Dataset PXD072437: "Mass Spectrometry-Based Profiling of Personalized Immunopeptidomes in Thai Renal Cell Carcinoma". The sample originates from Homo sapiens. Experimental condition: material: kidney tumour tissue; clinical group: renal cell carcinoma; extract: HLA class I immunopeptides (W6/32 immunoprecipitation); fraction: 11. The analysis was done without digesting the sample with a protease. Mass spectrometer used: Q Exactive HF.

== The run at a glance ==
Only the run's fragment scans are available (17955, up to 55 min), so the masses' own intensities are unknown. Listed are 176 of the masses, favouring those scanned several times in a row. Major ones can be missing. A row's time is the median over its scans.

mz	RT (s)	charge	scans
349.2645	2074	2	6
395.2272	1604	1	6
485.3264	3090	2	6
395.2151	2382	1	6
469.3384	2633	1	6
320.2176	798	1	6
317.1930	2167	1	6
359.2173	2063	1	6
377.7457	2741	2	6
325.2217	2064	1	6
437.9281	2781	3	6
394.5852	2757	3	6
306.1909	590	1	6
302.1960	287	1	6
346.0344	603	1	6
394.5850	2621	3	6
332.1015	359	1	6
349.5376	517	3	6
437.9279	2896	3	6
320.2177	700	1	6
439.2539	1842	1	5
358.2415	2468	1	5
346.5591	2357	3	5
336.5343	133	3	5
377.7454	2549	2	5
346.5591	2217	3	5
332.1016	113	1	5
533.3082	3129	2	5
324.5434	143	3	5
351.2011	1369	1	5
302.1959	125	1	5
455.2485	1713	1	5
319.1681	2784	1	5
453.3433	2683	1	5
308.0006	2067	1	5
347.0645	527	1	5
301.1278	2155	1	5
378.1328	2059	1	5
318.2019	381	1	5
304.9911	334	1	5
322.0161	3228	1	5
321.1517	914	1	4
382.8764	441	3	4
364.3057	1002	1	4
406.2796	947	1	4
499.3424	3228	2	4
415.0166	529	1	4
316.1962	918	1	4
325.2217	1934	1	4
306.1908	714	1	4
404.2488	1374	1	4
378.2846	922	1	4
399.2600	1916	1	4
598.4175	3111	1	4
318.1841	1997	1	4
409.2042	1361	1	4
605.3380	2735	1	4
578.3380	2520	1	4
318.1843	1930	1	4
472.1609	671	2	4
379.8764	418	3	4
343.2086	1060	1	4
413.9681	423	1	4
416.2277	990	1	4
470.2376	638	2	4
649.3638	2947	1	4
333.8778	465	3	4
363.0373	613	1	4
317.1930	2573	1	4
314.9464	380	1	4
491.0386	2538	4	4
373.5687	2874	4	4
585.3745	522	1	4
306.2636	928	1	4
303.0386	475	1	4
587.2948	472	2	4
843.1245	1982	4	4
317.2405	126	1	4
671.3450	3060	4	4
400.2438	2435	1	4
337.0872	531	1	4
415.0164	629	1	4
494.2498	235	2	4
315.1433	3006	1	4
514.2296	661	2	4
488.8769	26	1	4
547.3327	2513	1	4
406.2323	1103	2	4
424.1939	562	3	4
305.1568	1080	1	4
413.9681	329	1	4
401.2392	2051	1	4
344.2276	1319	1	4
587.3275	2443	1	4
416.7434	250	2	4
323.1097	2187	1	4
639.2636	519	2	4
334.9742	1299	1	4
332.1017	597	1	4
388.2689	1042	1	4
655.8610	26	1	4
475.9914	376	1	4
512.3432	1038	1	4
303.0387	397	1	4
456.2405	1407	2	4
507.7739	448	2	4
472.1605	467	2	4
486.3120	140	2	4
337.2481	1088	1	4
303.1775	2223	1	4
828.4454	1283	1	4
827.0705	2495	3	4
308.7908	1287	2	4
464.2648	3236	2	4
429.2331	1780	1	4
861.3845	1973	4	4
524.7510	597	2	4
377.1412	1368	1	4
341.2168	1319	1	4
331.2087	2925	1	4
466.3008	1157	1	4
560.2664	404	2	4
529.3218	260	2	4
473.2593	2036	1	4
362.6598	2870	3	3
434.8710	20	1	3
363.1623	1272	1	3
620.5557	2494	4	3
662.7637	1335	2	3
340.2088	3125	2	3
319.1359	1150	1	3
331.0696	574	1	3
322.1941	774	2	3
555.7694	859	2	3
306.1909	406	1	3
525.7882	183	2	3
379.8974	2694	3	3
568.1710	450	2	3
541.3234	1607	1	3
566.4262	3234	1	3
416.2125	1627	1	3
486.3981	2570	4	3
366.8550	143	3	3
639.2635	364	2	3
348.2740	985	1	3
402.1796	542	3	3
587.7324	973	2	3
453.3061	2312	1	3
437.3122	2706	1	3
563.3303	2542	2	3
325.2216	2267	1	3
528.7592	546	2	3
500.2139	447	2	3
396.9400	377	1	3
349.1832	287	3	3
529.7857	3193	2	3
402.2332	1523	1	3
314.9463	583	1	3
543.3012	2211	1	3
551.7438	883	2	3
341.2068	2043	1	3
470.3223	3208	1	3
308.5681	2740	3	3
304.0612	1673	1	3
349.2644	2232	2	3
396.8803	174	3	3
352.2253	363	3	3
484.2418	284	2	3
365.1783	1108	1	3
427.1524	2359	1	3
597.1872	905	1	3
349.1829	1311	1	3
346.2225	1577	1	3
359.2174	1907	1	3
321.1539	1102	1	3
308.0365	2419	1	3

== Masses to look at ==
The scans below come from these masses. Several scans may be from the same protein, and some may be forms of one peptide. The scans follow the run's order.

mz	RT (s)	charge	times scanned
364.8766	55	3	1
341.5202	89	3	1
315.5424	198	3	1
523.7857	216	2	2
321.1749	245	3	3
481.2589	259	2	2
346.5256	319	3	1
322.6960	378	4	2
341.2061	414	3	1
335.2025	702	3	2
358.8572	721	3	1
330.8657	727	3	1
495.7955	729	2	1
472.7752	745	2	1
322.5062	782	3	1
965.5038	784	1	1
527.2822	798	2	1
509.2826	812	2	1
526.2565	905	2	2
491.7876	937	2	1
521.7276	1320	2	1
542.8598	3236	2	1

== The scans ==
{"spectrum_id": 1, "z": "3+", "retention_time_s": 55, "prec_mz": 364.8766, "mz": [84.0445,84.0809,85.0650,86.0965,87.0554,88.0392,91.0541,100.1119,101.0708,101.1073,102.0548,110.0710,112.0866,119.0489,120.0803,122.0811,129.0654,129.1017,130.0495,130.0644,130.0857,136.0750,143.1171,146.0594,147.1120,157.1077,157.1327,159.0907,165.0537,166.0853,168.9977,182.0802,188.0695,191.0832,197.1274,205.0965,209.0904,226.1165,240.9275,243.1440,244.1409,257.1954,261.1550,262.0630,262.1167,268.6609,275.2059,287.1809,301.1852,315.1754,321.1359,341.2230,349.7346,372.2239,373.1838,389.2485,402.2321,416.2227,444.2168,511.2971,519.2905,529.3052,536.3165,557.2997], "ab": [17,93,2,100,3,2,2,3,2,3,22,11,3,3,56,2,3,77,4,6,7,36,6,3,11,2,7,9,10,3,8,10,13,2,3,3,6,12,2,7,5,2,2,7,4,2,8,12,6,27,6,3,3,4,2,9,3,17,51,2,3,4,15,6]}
First choice: RSAEIFNKK
Match probability: 0.99
Alternative assignments: -
From: Bile acid receptor (NR1H4, Q96RI1)
Assignments:
- y1, 147.11
- y2, 275.21
- y3, 389.25
- y4, 536.32
- y4²⁺, 268.66
- b2, 244.14
- b3, 315.18
- b4, 444.22
- b5, 557.30
- y1-H2O, 129.10
- y1-NH3, 130.09
- y2-H2O, 257.20
- y3-NH3, 372.22
- y4-NH3, 519.29
- a3, 287.18
- a4, 416.22
- a5, 529.31
- NK internal, 243.14
- FN internal, 262.12
- immonium E-H2O, 84.04
- immonium K-NH3, 84.08
- immonium L/I, 86.10
- immonium N, 87.06
- immonium K, 101.11
- immonium E, 102.05
- immonium R-NH3, 112.09
- immonium F, 120.08

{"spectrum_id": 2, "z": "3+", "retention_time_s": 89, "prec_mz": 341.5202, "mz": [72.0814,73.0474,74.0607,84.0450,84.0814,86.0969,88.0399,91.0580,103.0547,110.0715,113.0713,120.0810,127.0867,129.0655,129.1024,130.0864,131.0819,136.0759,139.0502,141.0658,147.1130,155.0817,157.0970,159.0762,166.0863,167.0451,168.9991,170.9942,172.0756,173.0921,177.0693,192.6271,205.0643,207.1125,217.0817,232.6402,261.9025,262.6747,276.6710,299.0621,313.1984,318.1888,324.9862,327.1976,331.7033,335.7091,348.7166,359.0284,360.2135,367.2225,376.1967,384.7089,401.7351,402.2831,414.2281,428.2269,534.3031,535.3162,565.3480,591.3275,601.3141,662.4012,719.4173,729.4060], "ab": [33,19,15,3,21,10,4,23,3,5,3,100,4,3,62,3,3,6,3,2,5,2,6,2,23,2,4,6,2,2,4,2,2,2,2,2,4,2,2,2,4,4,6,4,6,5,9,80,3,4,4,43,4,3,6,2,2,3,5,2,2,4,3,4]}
First choice: GVM[+15.9949]GPYVRK
Match probability: 0.99
Alternative assignments: -
From: Phosphoglucomutase-like protein 5 (PGM5, Q15124)
Assignments:
- y1, 147.11
- y1²⁺, 74.06
- y3, 402.28
- y4, 565.35
- y5, 662.40
- y5²⁺, 331.70
- y6, 719.42
- y6²⁺, 360.21
- b2, 157.10
- y1-NH3, 130.09
- a2, 129.10
- immonium V, 72.08
- immonium K-NH3, 84.08
- immonium Y, 136.08

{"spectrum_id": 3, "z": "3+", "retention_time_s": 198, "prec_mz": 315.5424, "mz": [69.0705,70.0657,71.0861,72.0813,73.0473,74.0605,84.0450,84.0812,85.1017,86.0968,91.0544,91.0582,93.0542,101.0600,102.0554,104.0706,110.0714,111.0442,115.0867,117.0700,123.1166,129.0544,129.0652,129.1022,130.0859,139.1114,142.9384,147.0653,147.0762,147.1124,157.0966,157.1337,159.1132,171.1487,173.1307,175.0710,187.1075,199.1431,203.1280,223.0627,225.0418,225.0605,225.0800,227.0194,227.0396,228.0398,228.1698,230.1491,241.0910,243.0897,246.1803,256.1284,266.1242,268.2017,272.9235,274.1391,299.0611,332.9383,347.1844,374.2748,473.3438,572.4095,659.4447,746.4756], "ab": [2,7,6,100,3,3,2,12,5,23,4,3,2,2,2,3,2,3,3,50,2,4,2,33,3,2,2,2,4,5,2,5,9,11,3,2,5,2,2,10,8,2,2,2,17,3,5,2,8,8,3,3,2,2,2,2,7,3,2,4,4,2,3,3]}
First choice: VVSSVVKVK
Match probability: 0.99
Alternative assignments: -
From: Zinc finger CCCH domain-containing protein 14 (ZC3H14, Q6PJT7)
Assignments:
- y1, 147.11
- y1²⁺, 74.06
- y2, 246.18
- y3, 374.27
- y4, 473.34
- y5, 572.41
- y6, 659.44
- y7, 746.48
- b2, 199.14
- y1-H2O, 129.10
- y1-NH3, 130.09
- y2-H2O, 228.17
- a2, 171.15
- VSS-H2O internal, 256.13
- VSS internal, 274.14
- immonium V, 72.08
- immonium K-NH3, 84.08

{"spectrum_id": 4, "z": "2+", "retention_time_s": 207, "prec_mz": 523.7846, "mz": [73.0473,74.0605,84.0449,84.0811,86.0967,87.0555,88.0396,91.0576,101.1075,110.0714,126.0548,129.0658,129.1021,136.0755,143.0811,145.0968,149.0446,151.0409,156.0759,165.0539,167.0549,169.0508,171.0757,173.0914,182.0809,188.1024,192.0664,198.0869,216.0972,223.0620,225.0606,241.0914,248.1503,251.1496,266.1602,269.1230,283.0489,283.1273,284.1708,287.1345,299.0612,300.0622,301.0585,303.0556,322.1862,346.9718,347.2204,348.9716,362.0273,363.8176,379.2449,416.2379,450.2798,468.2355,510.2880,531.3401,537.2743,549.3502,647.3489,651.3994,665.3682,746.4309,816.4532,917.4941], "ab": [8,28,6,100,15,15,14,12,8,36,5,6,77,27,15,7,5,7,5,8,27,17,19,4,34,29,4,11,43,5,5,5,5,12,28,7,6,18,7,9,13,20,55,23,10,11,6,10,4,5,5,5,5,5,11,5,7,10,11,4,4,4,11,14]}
First choice: NTALHKVTY
Match probability: 0.99
Alternative assignments: -
From: Low affinity immunoglobulin gamma Fc region receptor III-A (FCGR3A, P08637) (or a close relative)
Assignments:
- y1, 182.08
- y2, 283.13
- y4, 510.29
- y5, 647.35
- y7²⁺, 416.24
- b2, 216.10
- b3, 287.13
- b5, 537.27
- b6, 665.37
- b2-H2O, 198.09
- b3-H2O, 269.12
- b7-H2O, 746.43
- a1, 87.06
- a2, 188.10
- ALH internal, 322.19
- LHK internal, 379.24
- ALHK internal, 450.28
- immonium T, 74.06
- immonium K-NH3, 84.08
- immonium L/I, 86.10
- immonium K, 101.11
- immonium H, 110.07
- immonium Y, 136.08

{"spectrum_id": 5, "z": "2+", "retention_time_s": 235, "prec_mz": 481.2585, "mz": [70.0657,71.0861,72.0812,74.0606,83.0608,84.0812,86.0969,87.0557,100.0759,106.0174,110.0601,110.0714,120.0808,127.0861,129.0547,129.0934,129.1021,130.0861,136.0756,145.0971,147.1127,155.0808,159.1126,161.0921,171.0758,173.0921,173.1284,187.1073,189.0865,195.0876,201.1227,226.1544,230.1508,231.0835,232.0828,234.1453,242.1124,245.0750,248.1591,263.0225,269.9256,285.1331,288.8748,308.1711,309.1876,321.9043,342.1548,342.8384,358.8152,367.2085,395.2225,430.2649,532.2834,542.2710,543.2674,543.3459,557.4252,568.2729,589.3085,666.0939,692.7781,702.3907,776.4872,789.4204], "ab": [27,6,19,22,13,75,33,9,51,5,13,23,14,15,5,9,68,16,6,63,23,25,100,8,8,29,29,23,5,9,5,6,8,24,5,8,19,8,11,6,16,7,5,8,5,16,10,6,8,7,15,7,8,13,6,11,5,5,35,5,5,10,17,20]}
First choice: ATSLGHFTK
Match probability: 0.99
Alternative assignments: -
From: Serine/threonine-protein kinase WNK1 (WNK1, Q9H4A3)
Assignments:
- y1, 147.11
- y2, 248.16
- y3, 395.22
- y4, 532.28
- y5, 589.31
- y6, 702.39
- y7, 789.42
- b2, 173.09
- y1-H2O, 129.10
- y1-NH3, 130.09
- y2-H2O, 230.15
- b2-H2O, 155.08
- b3-H2O, 242.11
- a2, 145.10
- LGH internal, 308.17
- GHF internal, 342.15
- immonium T, 74.06
- immonium K-NH3, 84.08
- immonium L/I, 86.10
- immonium H, 110.07
- immonium F, 120.08

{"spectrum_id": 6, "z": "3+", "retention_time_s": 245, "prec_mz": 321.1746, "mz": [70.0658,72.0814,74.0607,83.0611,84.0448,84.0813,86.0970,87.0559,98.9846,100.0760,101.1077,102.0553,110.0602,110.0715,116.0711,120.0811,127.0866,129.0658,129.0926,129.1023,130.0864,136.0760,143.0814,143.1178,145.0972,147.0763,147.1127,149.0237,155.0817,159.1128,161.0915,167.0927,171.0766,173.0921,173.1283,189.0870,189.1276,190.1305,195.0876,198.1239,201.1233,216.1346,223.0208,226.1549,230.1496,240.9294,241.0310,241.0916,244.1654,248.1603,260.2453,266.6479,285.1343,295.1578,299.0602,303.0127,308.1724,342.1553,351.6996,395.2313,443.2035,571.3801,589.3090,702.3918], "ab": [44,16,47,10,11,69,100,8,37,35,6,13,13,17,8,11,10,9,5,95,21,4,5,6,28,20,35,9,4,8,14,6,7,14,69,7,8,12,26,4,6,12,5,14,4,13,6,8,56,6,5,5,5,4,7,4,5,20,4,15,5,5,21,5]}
The same neutral mass as scan 5, at another charge and at about the same time. Recurring here: scan 5's b2, y1, y2, y3, y5 and y6.
First choice: ATSLGHFTK
Match probability: 0.99
Alternative assignments: -
From: Serine/threonine-protein kinase WNK1 (WNK1, Q9H4A3)
Assignments:
- y1, 147.11
- y1²⁺, 74.06
- y2, 248.16
- y3, 395.23
- y4²⁺, 266.65
- y5, 589.31
- y5²⁺, 295.16
- y6, 702.39
- y6²⁺, 351.70
- b2, 173.09
- y1-H2O, 129.10
- y1-NH3, 130.09
- y2-H2O, 230.15
- y2-NH3²⁺, 116.07
- b2-H2O, 155.08
- a2, 145.10
- LGH internal, 308.17
- GHF internal, 342.16
- GHFT internal, 443.20
- immonium K-NH3, 84.08
- immonium L/I, 86.10
- immonium K, 101.11
- immonium H, 110.07
- immonium F, 120.08

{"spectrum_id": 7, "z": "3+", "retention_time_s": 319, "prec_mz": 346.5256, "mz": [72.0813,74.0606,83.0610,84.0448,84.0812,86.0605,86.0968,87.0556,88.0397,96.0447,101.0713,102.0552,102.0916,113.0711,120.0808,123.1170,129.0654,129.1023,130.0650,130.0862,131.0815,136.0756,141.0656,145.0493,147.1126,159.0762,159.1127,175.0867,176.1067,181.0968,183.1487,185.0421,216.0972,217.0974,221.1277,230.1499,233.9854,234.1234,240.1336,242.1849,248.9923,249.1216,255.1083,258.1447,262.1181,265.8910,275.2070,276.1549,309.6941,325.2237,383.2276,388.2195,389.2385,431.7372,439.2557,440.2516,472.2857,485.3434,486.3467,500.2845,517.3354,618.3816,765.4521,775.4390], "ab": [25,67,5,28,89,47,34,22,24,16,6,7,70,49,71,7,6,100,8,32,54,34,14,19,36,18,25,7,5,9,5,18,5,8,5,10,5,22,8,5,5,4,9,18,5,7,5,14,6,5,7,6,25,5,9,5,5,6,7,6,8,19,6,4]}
First choice: GTNFTKLEK
Match probability: 0.99
Alternative assignments: -
From: Thioredoxin domain-containing protein 9 (TXNDC9, O14530)
Assignments:
- y1, 147.11
- y1²⁺, 74.06
- y2, 276.15
- y3, 389.24
- y4, 517.34
- y5, 618.38
- y5²⁺, 309.69
- y6, 765.45
- y6²⁺, 383.23
- y7²⁺, 440.25
- b2, 159.08
- y1-H2O, 129.10
- y1-NH3, 130.09
- y2-H2O, 258.14
- y7-NH3²⁺, 431.74
- b2-H2O, 141.07
- b3-H2O, 255.11
- a2, 131.08
- immonium E-H2O, 84.04
- immonium K-NH3, 84.08
- immonium L/I, 86.10
- immonium N, 87.06
- immonium E, 102.06
- immonium F, 120.08

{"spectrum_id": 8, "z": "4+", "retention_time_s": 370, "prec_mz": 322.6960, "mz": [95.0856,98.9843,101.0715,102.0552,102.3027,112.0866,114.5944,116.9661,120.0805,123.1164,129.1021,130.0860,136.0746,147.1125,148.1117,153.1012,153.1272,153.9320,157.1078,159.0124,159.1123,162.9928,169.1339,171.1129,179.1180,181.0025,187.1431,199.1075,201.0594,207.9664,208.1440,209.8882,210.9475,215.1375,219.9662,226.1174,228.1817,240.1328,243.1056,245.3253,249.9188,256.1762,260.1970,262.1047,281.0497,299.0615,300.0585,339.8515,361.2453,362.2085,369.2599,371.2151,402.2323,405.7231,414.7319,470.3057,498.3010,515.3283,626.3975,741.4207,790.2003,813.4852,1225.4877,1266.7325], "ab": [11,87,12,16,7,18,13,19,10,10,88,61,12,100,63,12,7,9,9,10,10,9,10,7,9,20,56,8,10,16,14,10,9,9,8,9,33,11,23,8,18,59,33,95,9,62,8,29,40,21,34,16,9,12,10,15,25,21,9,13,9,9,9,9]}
First choice: RVLEKDSVTLK
Match probability: 0.99
Alternative assignments: -
From: Low affinity immunoglobulin gamma Fc region receptor III-A (FCGR3A, P08637)
Assignments:
- y1, 147.11
- y2, 260.20
- y3, 361.25
- b2, 256.18
- b3, 369.26
- b4, 498.30
- b5, 626.40
- b6, 741.42
- b6²⁺, 371.22
- b7²⁺, 414.73
- y1-H2O, 129.10
- y1-NH3, 130.09
- b2-NH3²⁺, 120.08
- b6-H2O²⁺, 362.21
- b7-H2O²⁺, 405.72
- a2, 228.18
- a4, 470.31
- immonium E, 102.06
- immonium R-NH3, 112.09

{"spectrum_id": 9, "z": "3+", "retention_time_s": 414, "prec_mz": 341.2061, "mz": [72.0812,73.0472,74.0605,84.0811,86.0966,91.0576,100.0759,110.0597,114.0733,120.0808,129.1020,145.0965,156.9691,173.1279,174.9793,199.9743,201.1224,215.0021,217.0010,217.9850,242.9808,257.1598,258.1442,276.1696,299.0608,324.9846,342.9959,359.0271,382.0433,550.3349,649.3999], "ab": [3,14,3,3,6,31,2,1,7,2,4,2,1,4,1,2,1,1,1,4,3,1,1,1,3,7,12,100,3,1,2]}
First choice: ATSLVFKQK
Match probability: 0.90
Alternative assignments: -
From: Poly(ADP-ribose) glycohydrolase (PARG, Q86W56)
Assignments:
- y1²⁺, 74.06
- y4, 550.33
- y5, 649.40
- y1-H2O, 129.10
- y2-H2O, 257.16
- y2-NH3, 258.14
- a2, 145.10
- immonium V, 72.08
- immonium K-NH3, 84.08
- immonium L/I, 86.10
- immonium F, 120.08

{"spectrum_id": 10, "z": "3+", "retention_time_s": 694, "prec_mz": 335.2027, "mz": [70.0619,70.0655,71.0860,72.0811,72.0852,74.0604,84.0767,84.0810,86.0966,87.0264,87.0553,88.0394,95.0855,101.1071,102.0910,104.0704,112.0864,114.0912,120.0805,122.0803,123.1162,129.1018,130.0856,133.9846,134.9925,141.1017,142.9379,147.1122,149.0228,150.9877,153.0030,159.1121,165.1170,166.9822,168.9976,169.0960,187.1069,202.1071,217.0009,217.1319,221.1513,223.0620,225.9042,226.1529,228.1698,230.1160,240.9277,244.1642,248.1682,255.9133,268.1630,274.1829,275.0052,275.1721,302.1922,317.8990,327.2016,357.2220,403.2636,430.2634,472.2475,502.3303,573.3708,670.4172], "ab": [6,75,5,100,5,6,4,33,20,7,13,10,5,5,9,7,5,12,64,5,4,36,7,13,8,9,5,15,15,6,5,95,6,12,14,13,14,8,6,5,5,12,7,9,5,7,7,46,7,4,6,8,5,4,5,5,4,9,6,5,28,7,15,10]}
First choice: SVFPAVKQK
Match probability: 0.99
Alternative assignments: -
From: Transcription factor COE2 (EBF2, Q9HAK2)
Assignments:
- y1, 147.11
- y1²⁺, 74.06
- y2, 275.17
- y3, 403.26
- y4, 502.33
- y5, 573.37
- y6, 670.42
- b2, 187.11
- y1-H2O, 129.10
- y1-NH3, 130.09
- y6-NH3²⁺, 327.20
- b2-H2O, 169.10
- a2, 159.11
- VK internal, 228.17
- PAV internal, 268.16
- immonium P, 70.07
- immonium V, 72.08
- immonium K-NH3, 84.08
- immonium K, 101.11
- immonium F, 120.08

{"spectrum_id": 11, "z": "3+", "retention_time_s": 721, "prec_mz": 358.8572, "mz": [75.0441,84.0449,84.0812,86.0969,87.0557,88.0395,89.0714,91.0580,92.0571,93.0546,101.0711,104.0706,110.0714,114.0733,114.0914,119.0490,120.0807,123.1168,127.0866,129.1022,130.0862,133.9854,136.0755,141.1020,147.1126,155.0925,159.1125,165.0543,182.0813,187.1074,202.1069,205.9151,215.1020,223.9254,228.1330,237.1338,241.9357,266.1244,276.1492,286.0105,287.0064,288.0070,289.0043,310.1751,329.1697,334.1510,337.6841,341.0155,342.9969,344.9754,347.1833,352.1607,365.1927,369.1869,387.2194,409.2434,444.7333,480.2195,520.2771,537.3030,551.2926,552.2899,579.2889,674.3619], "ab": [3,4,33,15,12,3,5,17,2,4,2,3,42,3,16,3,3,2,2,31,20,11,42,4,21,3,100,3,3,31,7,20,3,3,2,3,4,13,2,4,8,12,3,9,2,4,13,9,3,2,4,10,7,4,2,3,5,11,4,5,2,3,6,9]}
First choice: SVDVHQVYK
Match probability: 0.99
Alternative assignments: -
From: PRELI domain-containing protein 2 (PRELID2, Q8N945)
Assignments:
- y1, 147.11
- y2, 310.18
- y3, 409.24
- y4, 537.30
- y5, 674.36
- y5²⁺, 337.68
- y6²⁺, 387.22
- y7²⁺, 444.73
- b2, 187.11
- y1-H2O, 129.10
- y1-NH3, 130.09
- y4-NH3, 520.28
- y5-NH3²⁺, 329.17
- a2, 159.11
- VD internal, 215.10
- QV internal, 228.13
- VH internal, 237.13
- HQ internal, 266.12
- DVH internal, 352.16
- VHQ internal, 365.19
- DVHQ internal, 480.22
- immonium Q-NH3, 84.04
- immonium K-NH3, 84.08
- immonium D, 88.04
- immonium Q, 101.07
- immonium H, 110.07
- immonium Y, 136.08

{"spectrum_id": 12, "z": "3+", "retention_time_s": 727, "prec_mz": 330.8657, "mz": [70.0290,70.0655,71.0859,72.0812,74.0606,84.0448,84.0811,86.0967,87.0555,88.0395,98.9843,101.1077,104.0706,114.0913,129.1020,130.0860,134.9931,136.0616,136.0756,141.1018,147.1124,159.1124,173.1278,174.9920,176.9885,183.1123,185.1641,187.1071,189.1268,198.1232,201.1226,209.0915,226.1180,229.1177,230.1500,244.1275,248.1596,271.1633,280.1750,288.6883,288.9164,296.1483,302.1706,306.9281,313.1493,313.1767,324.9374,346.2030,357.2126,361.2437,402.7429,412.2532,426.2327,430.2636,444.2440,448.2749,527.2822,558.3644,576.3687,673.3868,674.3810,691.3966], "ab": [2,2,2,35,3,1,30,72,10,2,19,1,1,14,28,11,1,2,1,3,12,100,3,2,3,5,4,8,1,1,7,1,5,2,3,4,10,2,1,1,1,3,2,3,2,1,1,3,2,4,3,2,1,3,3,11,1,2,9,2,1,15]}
First choice: SVLDKSLTK
Match probability: 0.99
Alternative assignments: -
From: Probable helicase with zinc finger domain (HELZ, P42694)
Assignments:
- y1, 147.11
- y1²⁺, 74.06
- y2, 248.16
- y3, 361.24
- y4, 448.27
- y5, 576.37
- y5²⁺, 288.69
- y6, 691.40
- y6²⁺, 346.20
- y7²⁺, 402.74
- b2, 187.11
- y1-H2O, 129.10
- y1-NH3, 130.09
- y2-H2O, 230.15
- y4-H2O, 430.26
- y5-H2O, 558.36
- y5-NH3²⁺, 280.18
- y6-H2O, 673.39
- a2, 159.11
- SL-CO internal, 173.13
- SL-H2O internal, 183.11
- SL internal, 201.12
- LD internal, 229.12
- DK internal, 244.13
- SLT internal, 302.17
- LDK internal, 357.21
- LDKS internal, 444.24
- immonium V, 72.08
- immonium K-NH3, 84.08
- immonium L/I, 86.10
- immonium D, 88.04
- immonium K, 101.11

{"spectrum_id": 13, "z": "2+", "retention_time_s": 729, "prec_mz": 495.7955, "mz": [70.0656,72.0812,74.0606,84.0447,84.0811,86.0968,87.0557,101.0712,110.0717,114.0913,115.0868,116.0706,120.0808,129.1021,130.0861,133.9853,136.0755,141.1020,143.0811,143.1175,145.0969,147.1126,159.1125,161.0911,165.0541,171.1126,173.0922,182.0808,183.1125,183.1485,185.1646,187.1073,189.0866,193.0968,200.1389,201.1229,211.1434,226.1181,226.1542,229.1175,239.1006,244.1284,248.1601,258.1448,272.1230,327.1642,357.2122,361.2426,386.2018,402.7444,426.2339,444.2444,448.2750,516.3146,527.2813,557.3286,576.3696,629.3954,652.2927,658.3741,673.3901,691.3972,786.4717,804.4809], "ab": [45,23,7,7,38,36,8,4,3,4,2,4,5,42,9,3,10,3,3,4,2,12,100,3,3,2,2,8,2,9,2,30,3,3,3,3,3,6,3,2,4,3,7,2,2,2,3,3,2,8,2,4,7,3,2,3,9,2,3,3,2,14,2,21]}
The same neutral mass as scan 12, at another charge and at about the same time. Recurring here: that scan's b2, y1, y2, y3, y4, y5, y6 and y7²⁺.
First choice: SVLDKSLTK
Match probability: 0.99
Alternative assignments: -
From: Probable helicase with zinc finger domain (HELZ, P42694)
Assignments:
- y1, 147.11
- y2, 248.16
- y3, 361.24
- y4, 448.28
- y5, 576.37
- y6, 691.40
- y7, 804.48
- y7²⁺, 402.74
- b2, 187.11
- y1-H2O, 129.10
- y1-NH3, 130.09
- y6-H2O, 673.39
- y7-H2O, 786.47
- a2, 159.11
- SL-H2O internal, 183.11
- SL internal, 201.12
- LD internal, 229.12
- DK internal, 244.13
- LDK internal, 357.21
- LDKS internal, 444.24
- immonium V, 72.08
- immonium T, 74.06
- immonium K-NH3, 84.08
- immonium L/I, 86.10

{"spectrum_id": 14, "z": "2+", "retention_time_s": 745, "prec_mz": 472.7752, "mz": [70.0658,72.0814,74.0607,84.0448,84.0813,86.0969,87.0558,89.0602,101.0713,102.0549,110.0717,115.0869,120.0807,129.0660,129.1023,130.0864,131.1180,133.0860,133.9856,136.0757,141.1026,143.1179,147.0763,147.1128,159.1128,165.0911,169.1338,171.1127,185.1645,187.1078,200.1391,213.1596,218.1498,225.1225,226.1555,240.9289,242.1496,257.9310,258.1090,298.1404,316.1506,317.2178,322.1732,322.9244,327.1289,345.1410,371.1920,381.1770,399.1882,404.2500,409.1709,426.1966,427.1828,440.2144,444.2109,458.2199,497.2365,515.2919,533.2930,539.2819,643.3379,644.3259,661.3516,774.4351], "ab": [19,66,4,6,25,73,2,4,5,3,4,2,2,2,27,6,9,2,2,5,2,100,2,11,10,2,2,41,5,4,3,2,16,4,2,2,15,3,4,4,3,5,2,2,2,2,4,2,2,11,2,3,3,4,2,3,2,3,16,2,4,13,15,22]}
First choice: AVLQESVAK
Match probability: 0.99
Alternative assignments: -
From: Proline dehydrogenase 1, mitochondrial (PRODH, O43272)
Assignments:
- y1, 147.11
- y2, 218.15
- y3, 317.22
- y4, 404.25
- y5, 533.29
- y6, 661.35
- y7, 774.44
- b2, 171.11
- y1-H2O, 129.10
- y1-NH3, 130.09
- y2-H2O, 200.14
- y6-H2O, 643.34
- y6-NH3, 644.33
- y6-H2O²⁺, 322.17
- a2, 143.12
- SV-CO internal, 159.11
- VL-CO internal, 185.16
- SV internal, 187.11
- VL internal, 213.16
- LQ internal, 242.15
- QE internal, 258.11
- ESV-H2O internal, 298.14
- ESV internal, 316.15
- QES-H2O internal, 327.13
- QES internal, 345.14
- LQE internal, 371.19
- QESV internal, 444.21
- immonium V, 72.08
- immonium E-H2O, 84.04
- immonium K-NH3, 84.08
- immonium L/I, 86.10
- immonium Q, 101.07
- immonium E, 102.05

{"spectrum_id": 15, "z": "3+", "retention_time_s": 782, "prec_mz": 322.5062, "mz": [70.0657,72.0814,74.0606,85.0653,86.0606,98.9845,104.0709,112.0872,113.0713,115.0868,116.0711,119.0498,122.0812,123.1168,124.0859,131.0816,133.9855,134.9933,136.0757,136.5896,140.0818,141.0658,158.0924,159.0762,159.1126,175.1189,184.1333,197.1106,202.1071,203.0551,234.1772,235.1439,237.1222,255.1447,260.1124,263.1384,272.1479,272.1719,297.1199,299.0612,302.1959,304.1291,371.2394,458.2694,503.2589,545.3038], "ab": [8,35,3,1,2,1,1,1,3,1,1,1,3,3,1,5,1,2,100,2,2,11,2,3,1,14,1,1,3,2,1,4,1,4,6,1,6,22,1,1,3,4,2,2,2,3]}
First choice: GTYVSSVPR
Match probability: 0.99
Alternative assignments: -
From: HLA class II histocompatibility antigen, DO alpha chain (HLA-DOA, P06340)
Assignments:
- y1, 175.12
- y2, 272.17
- y2²⁺, 136.59
- y3, 371.24
- y4, 458.27
- y5, 545.30
- b2, 159.08
- y1-NH3, 158.09
- y2-NH3, 255.14
- b2-H2O, 141.07
- b3-H2O, 304.13
- a2, 131.08
- YV-CO internal, 235.14
- YV internal, 263.14
- immonium P, 70.07
- immonium V, 72.08
- immonium T, 74.06
- immonium R-NH3, 112.09
- immonium Y, 136.08

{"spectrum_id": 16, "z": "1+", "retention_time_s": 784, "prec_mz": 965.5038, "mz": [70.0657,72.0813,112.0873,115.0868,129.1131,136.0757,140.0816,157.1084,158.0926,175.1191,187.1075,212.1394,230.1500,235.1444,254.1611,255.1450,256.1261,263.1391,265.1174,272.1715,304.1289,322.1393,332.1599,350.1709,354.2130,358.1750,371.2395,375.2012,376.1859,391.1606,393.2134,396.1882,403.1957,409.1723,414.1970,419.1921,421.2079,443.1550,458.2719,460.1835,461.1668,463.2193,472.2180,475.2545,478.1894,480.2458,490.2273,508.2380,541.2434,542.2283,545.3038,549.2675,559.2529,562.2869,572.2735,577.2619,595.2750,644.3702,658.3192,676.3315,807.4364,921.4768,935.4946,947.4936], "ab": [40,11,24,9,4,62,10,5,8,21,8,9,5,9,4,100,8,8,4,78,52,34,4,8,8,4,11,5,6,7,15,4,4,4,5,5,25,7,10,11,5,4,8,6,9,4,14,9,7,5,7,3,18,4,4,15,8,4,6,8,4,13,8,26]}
The same neutral mass as scan 15, at another charge and at about the same time. Shared peaks include that scan's y1, y2, y3, y4 and y5.
First choice: GTYVSSVPR
Match probability: 0.99
Alternative assignments: -
From: HLA class II histocompatibility antigen, DO alpha chain (HLA-DOA, P06340)
Assignments:
- y1, 175.12
- y2, 272.17
- y3, 371.24
- y4, 458.27
- y5, 545.30
- y6, 644.37
- y7, 807.44
- b3, 322.14
- b4, 421.21
- b5, 508.24
- b6, 595.28
- y1-H2O, 157.11
- y2-H2O, 254.16
- b4-H2O, 403.20
- b5-H2O, 490.23
- b6-H2O, 577.26
- b7-H2O, 676.33
- a4, 393.21
- a5, 480.25
- p-H2O, 947.49
- VS internal, 187.11
- YV-CO internal, 235.14
- YV internal, 263.14
- TY internal, 265.12
- YVS-H2O internal, 332.16
- YVS internal, 350.17
- immonium P, 70.07
- immonium V, 72.08
- immonium R-NH3, 112.09
- immonium R, 129.11
- immonium Y, 136.08

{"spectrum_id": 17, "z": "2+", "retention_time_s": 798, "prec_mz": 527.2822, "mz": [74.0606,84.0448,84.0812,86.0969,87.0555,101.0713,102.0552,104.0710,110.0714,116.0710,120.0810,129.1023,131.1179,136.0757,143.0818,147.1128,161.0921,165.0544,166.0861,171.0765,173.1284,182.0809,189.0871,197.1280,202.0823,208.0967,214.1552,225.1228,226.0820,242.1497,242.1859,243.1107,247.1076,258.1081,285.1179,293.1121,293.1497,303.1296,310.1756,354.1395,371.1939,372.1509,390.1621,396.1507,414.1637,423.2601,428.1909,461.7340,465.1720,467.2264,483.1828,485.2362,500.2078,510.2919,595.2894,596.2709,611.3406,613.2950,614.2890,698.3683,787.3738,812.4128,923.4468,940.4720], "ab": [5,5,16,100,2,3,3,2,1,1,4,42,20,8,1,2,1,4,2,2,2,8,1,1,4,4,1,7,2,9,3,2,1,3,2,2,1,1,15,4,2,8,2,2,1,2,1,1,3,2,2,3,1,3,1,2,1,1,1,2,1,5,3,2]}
First choice: IQNSTSIKY
Match probability: 0.99
Alternative assignments: -
From: Cullin-4B (CUL4B, Q13620)
Assignments:
- y1, 182.08
- y2, 310.18
- y3, 423.26
- y4, 510.29
- y5, 611.34
- y6, 698.37
- y7, 812.41
- y8, 940.47
- b2, 242.15
- y2-NH3, 293.15
- y8-NH3, 923.45
- y8-H2O²⁺, 461.73
- b2-NH3, 225.12
- b6-H2O, 613.30
- a2, 214.16
- ST-CO internal, 161.09
- ST-H2O internal, 171.08
- ST internal, 189.09
- NS internal, 202.08
- IK internal, 242.19
- QN internal, 243.11
- NST-H2O internal, 285.12
- NST internal, 303.13
- NSTS internal, 390.16
- immonium T, 74.06
- immonium Q-NH3, 84.04
- immonium K-NH3, 84.08
- immonium L/I, 86.10
- immonium N, 87.06
- immonium Q, 101.07
- immonium Y, 136.08

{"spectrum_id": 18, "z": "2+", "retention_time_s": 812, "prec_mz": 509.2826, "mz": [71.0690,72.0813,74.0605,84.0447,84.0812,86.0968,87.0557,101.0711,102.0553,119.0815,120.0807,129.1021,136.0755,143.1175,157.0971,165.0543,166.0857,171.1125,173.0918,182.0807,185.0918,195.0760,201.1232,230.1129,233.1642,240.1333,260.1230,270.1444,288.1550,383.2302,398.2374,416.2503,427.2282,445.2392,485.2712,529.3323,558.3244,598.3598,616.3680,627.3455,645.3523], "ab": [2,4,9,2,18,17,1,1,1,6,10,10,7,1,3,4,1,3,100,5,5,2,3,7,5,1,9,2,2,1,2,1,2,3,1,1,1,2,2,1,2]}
First choice: TQKSLSLSPG
Match probability: 0.99
Alternative assignments: -
From: Immunoglobulin gamma-1 heavy chain (P0DOX5)
Assignments:
- y2, 173.09
- y3, 260.12
- b2, 230.11
- b4, 445.24
- b5, 558.32
- b6, 645.35
- b4-H2O, 427.23
- b6-H2O, 627.35
- a1, 74.06
- SP-CO internal, 157.10
- SP internal, 185.09
- SL internal, 201.12
- SLS-H2O internal, 270.14
- SLS internal, 288.16
- KSLS internal, 416.25
- immonium Q-NH3, 84.04
- immonium K-NH3, 84.08
- immonium L/I, 86.10
- immonium Q, 101.07

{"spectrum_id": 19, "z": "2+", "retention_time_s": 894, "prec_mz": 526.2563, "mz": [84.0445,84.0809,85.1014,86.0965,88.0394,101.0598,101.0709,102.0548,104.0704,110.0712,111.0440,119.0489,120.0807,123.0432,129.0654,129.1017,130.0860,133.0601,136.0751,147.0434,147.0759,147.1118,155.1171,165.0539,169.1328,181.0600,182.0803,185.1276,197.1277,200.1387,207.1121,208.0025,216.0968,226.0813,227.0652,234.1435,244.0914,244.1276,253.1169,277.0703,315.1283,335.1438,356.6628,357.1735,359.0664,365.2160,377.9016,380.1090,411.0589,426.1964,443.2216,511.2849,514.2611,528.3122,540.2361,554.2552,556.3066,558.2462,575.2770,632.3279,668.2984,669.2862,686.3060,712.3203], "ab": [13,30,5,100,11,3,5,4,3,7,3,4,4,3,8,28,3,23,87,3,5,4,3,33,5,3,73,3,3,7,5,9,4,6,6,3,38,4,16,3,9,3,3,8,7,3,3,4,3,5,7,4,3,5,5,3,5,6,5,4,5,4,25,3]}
First choice: DQAKDQIAY
Match probability: 0.99
Alternative assignments: -
From: Centrosomal protein of 162 kDa (CEP162, Q5TB80)
Assignments:
- y1, 182.08
- y2, 253.12
- b2, 244.09
- b3, 315.13
- b4, 443.22
- b5, 558.25
- b6, 686.31
- b2-H2O, 226.08
- b2-NH3, 227.07
- b4-NH3, 426.20
- b5-H2O, 540.24
- b6-H2O, 668.30
- b6-NH3, 669.29
- b6-NH3²⁺, 335.14
- a1, 88.04
- a2, 216.10
- IA internal, 185.13
- AK internal, 200.14
- KD internal, 244.13
- DQI internal, 357.17
- immonium Q-NH3, 84.04
- immonium K-NH3, 84.08
- immonium L/I, 86.10
- immonium Q, 101.07
- immonium Y, 136.08

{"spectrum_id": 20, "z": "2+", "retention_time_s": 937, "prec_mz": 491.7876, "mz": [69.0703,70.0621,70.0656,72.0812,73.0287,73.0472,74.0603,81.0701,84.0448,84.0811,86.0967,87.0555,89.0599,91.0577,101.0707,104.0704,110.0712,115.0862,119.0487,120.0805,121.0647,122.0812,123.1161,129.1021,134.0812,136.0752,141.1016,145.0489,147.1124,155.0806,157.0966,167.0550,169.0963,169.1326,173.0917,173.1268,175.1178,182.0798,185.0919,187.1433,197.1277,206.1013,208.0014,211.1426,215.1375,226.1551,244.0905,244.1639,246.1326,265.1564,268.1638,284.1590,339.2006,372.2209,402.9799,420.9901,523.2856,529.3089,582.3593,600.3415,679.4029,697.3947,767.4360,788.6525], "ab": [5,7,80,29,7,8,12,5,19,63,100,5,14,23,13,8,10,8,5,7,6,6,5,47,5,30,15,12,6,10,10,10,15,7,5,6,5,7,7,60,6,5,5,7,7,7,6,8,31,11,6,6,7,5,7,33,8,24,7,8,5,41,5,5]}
First choice: VSVPAKPER
Match probability: 0.95
Alternative assignments: -
From: Zinc finger CCCH domain-containing protein 14 (ZC3H14, Q6PJT7)
Assignments:
- y1, 175.12
- y4, 529.31
- y4²⁺, 265.16
- y5, 600.34
- y6, 697.39
- b6, 582.36
- b7, 679.40
- b2-H2O, 169.10
- b3-H2O, 268.16
- SVP internal, 284.16
- PAKPE internal, 523.29
- immonium P, 70.07
- immonium V, 72.08
- immonium E-H2O, 84.04
- immonium K-NH3, 84.08

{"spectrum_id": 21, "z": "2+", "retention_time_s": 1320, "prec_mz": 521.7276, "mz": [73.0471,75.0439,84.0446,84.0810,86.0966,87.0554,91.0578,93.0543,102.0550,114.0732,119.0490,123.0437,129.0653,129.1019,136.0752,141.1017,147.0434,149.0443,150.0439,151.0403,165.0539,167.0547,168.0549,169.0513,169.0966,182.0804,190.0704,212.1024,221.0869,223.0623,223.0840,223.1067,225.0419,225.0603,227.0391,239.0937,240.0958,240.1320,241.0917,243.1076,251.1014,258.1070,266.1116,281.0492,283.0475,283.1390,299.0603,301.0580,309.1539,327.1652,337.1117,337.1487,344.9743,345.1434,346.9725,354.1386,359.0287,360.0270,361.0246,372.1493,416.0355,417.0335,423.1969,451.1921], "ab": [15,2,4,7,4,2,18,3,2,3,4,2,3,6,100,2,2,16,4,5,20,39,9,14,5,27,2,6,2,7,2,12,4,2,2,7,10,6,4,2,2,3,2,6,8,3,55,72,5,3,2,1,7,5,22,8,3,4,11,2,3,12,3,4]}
First choice: EQNPAASYY
Match probability: 0.80
Alternative assignments: -
From: F-BAR domain only protein 2 (FCHO2, Q0JRZ9), if the peptide is right
Assignments:
- y1, 182.08
- y2, 345.14
- b2, 258.11
- b3, 372.15
- b2-H2O, 240.10
- b3-H2O, 354.14
- b4-H2O, 451.19
- a1, 102.06
- PAA internal, 240.13
- NPA internal, 283.14
- PAAS internal, 327.17
- immonium E-H2O, 84.04
- immonium N, 87.06
- immonium Y, 136.08

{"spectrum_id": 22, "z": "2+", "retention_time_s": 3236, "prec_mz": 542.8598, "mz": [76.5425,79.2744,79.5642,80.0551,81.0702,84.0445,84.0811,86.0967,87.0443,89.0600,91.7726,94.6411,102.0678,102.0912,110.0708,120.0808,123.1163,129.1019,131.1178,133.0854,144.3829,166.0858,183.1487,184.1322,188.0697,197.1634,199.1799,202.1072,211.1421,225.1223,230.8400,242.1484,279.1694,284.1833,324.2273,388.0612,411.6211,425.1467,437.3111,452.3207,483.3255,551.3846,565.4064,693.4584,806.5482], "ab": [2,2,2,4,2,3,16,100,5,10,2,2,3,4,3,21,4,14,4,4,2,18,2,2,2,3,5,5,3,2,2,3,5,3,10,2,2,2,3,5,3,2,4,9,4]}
First choice: PILLKQIFI
Match probability: 0.85
Alternative assignments: LQKPLLILF (0.10)
Another sequence also explains some of the peaks.
From: Dynein axonemal heavy chain 6 (DNAH6, Q9C0G6)
Assignments, taking the likeliest candidate:
- y2, 279.17
- b2, 211.14
- b3, 324.23
- b4, 437.31
- b5, 565.41
- b6, 693.46
- b7, 806.55
- a2, 183.15
- QI internal, 242.15
- LLKQ internal, 483.33
- immonium Q-NH3, 84.04
- immonium K-NH3, 84.08
- immonium L/I, 86.10
- immonium F, 120.08

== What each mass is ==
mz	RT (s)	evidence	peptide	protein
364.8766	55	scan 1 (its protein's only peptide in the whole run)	RSAEIFNKK	NR1H4 (rests on one peptide)
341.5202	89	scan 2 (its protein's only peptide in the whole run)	GVM[+15.9949]GPYVRK	PGM5 (rests on one peptide)
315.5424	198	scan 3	VVSSVVKVK	ZC3H14
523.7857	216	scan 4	NTALHKVTY	FCGR3A (or a close relative)
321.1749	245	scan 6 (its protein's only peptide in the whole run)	ATSLGHFTK	WNK1 (rests on one peptide)
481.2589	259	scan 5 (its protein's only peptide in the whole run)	ATSLGHFTK	WNK1 (rests on one peptide)
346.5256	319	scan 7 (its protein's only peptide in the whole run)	GTNFTKLEK	TXNDC9 (rests on one peptide)
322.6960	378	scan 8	RVLEKDSVTLK	FCGR3A
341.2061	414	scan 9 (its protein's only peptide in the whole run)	ATSLVFKQK	PARG (rests on one peptide)
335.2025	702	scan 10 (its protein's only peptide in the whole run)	SVFPAVKQK	EBF2 (rests on one peptide)
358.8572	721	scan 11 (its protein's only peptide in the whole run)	SVDVHQVYK	PRELID2 (rests on one peptide)
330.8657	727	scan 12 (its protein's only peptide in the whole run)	SVLDKSLTK	HELZ (rests on one peptide)
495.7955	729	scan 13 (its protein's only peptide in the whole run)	SVLDKSLTK	HELZ (rests on one peptide)
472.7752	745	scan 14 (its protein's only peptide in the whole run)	AVLQESVAK	PRODH (rests on one peptide)
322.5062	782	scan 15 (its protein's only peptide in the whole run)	GTYVSSVPR	HLA-DOA (rests on one peptide)
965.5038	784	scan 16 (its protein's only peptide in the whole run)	GTYVSSVPR	HLA-DOA (rests on one peptide)
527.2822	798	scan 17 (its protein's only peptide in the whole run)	IQNSTSIKY	CUL4B (rests on one peptide)
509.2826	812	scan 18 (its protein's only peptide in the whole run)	TQKSLSLSPG	Immunoglobulin gamma-1 heavy chain (P0DOX5) (rests on one peptide)
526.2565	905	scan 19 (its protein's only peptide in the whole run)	DQAKDQIAY	CEP162 (rests on one peptide)
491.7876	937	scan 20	VSVPAKPER	ZC3H14
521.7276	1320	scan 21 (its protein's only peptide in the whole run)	EQNPAASYY (uncertain)	FCHO2, if the peptide is right (rests on one peptide)
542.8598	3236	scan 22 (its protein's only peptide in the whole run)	PILLKQIFI	DNAH6 (rests on one peptide)

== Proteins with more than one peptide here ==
- Scans 3 and 20: 2 peptides of Zinc finger CCCH domain-containing protein 14 (ZC3H14, Q6PJT7). These scans cover residues 298-306 and 332-340 of its 736 residues.
- Scans 4 and 8: 2 peptides of Low affinity immunoglobulin gamma Fc region receptor III-A (FCGR3A, P08637). These scans cover residues 36-46 and 133-141 of its 254 residues. 1 of the peptides could also come from a close relative.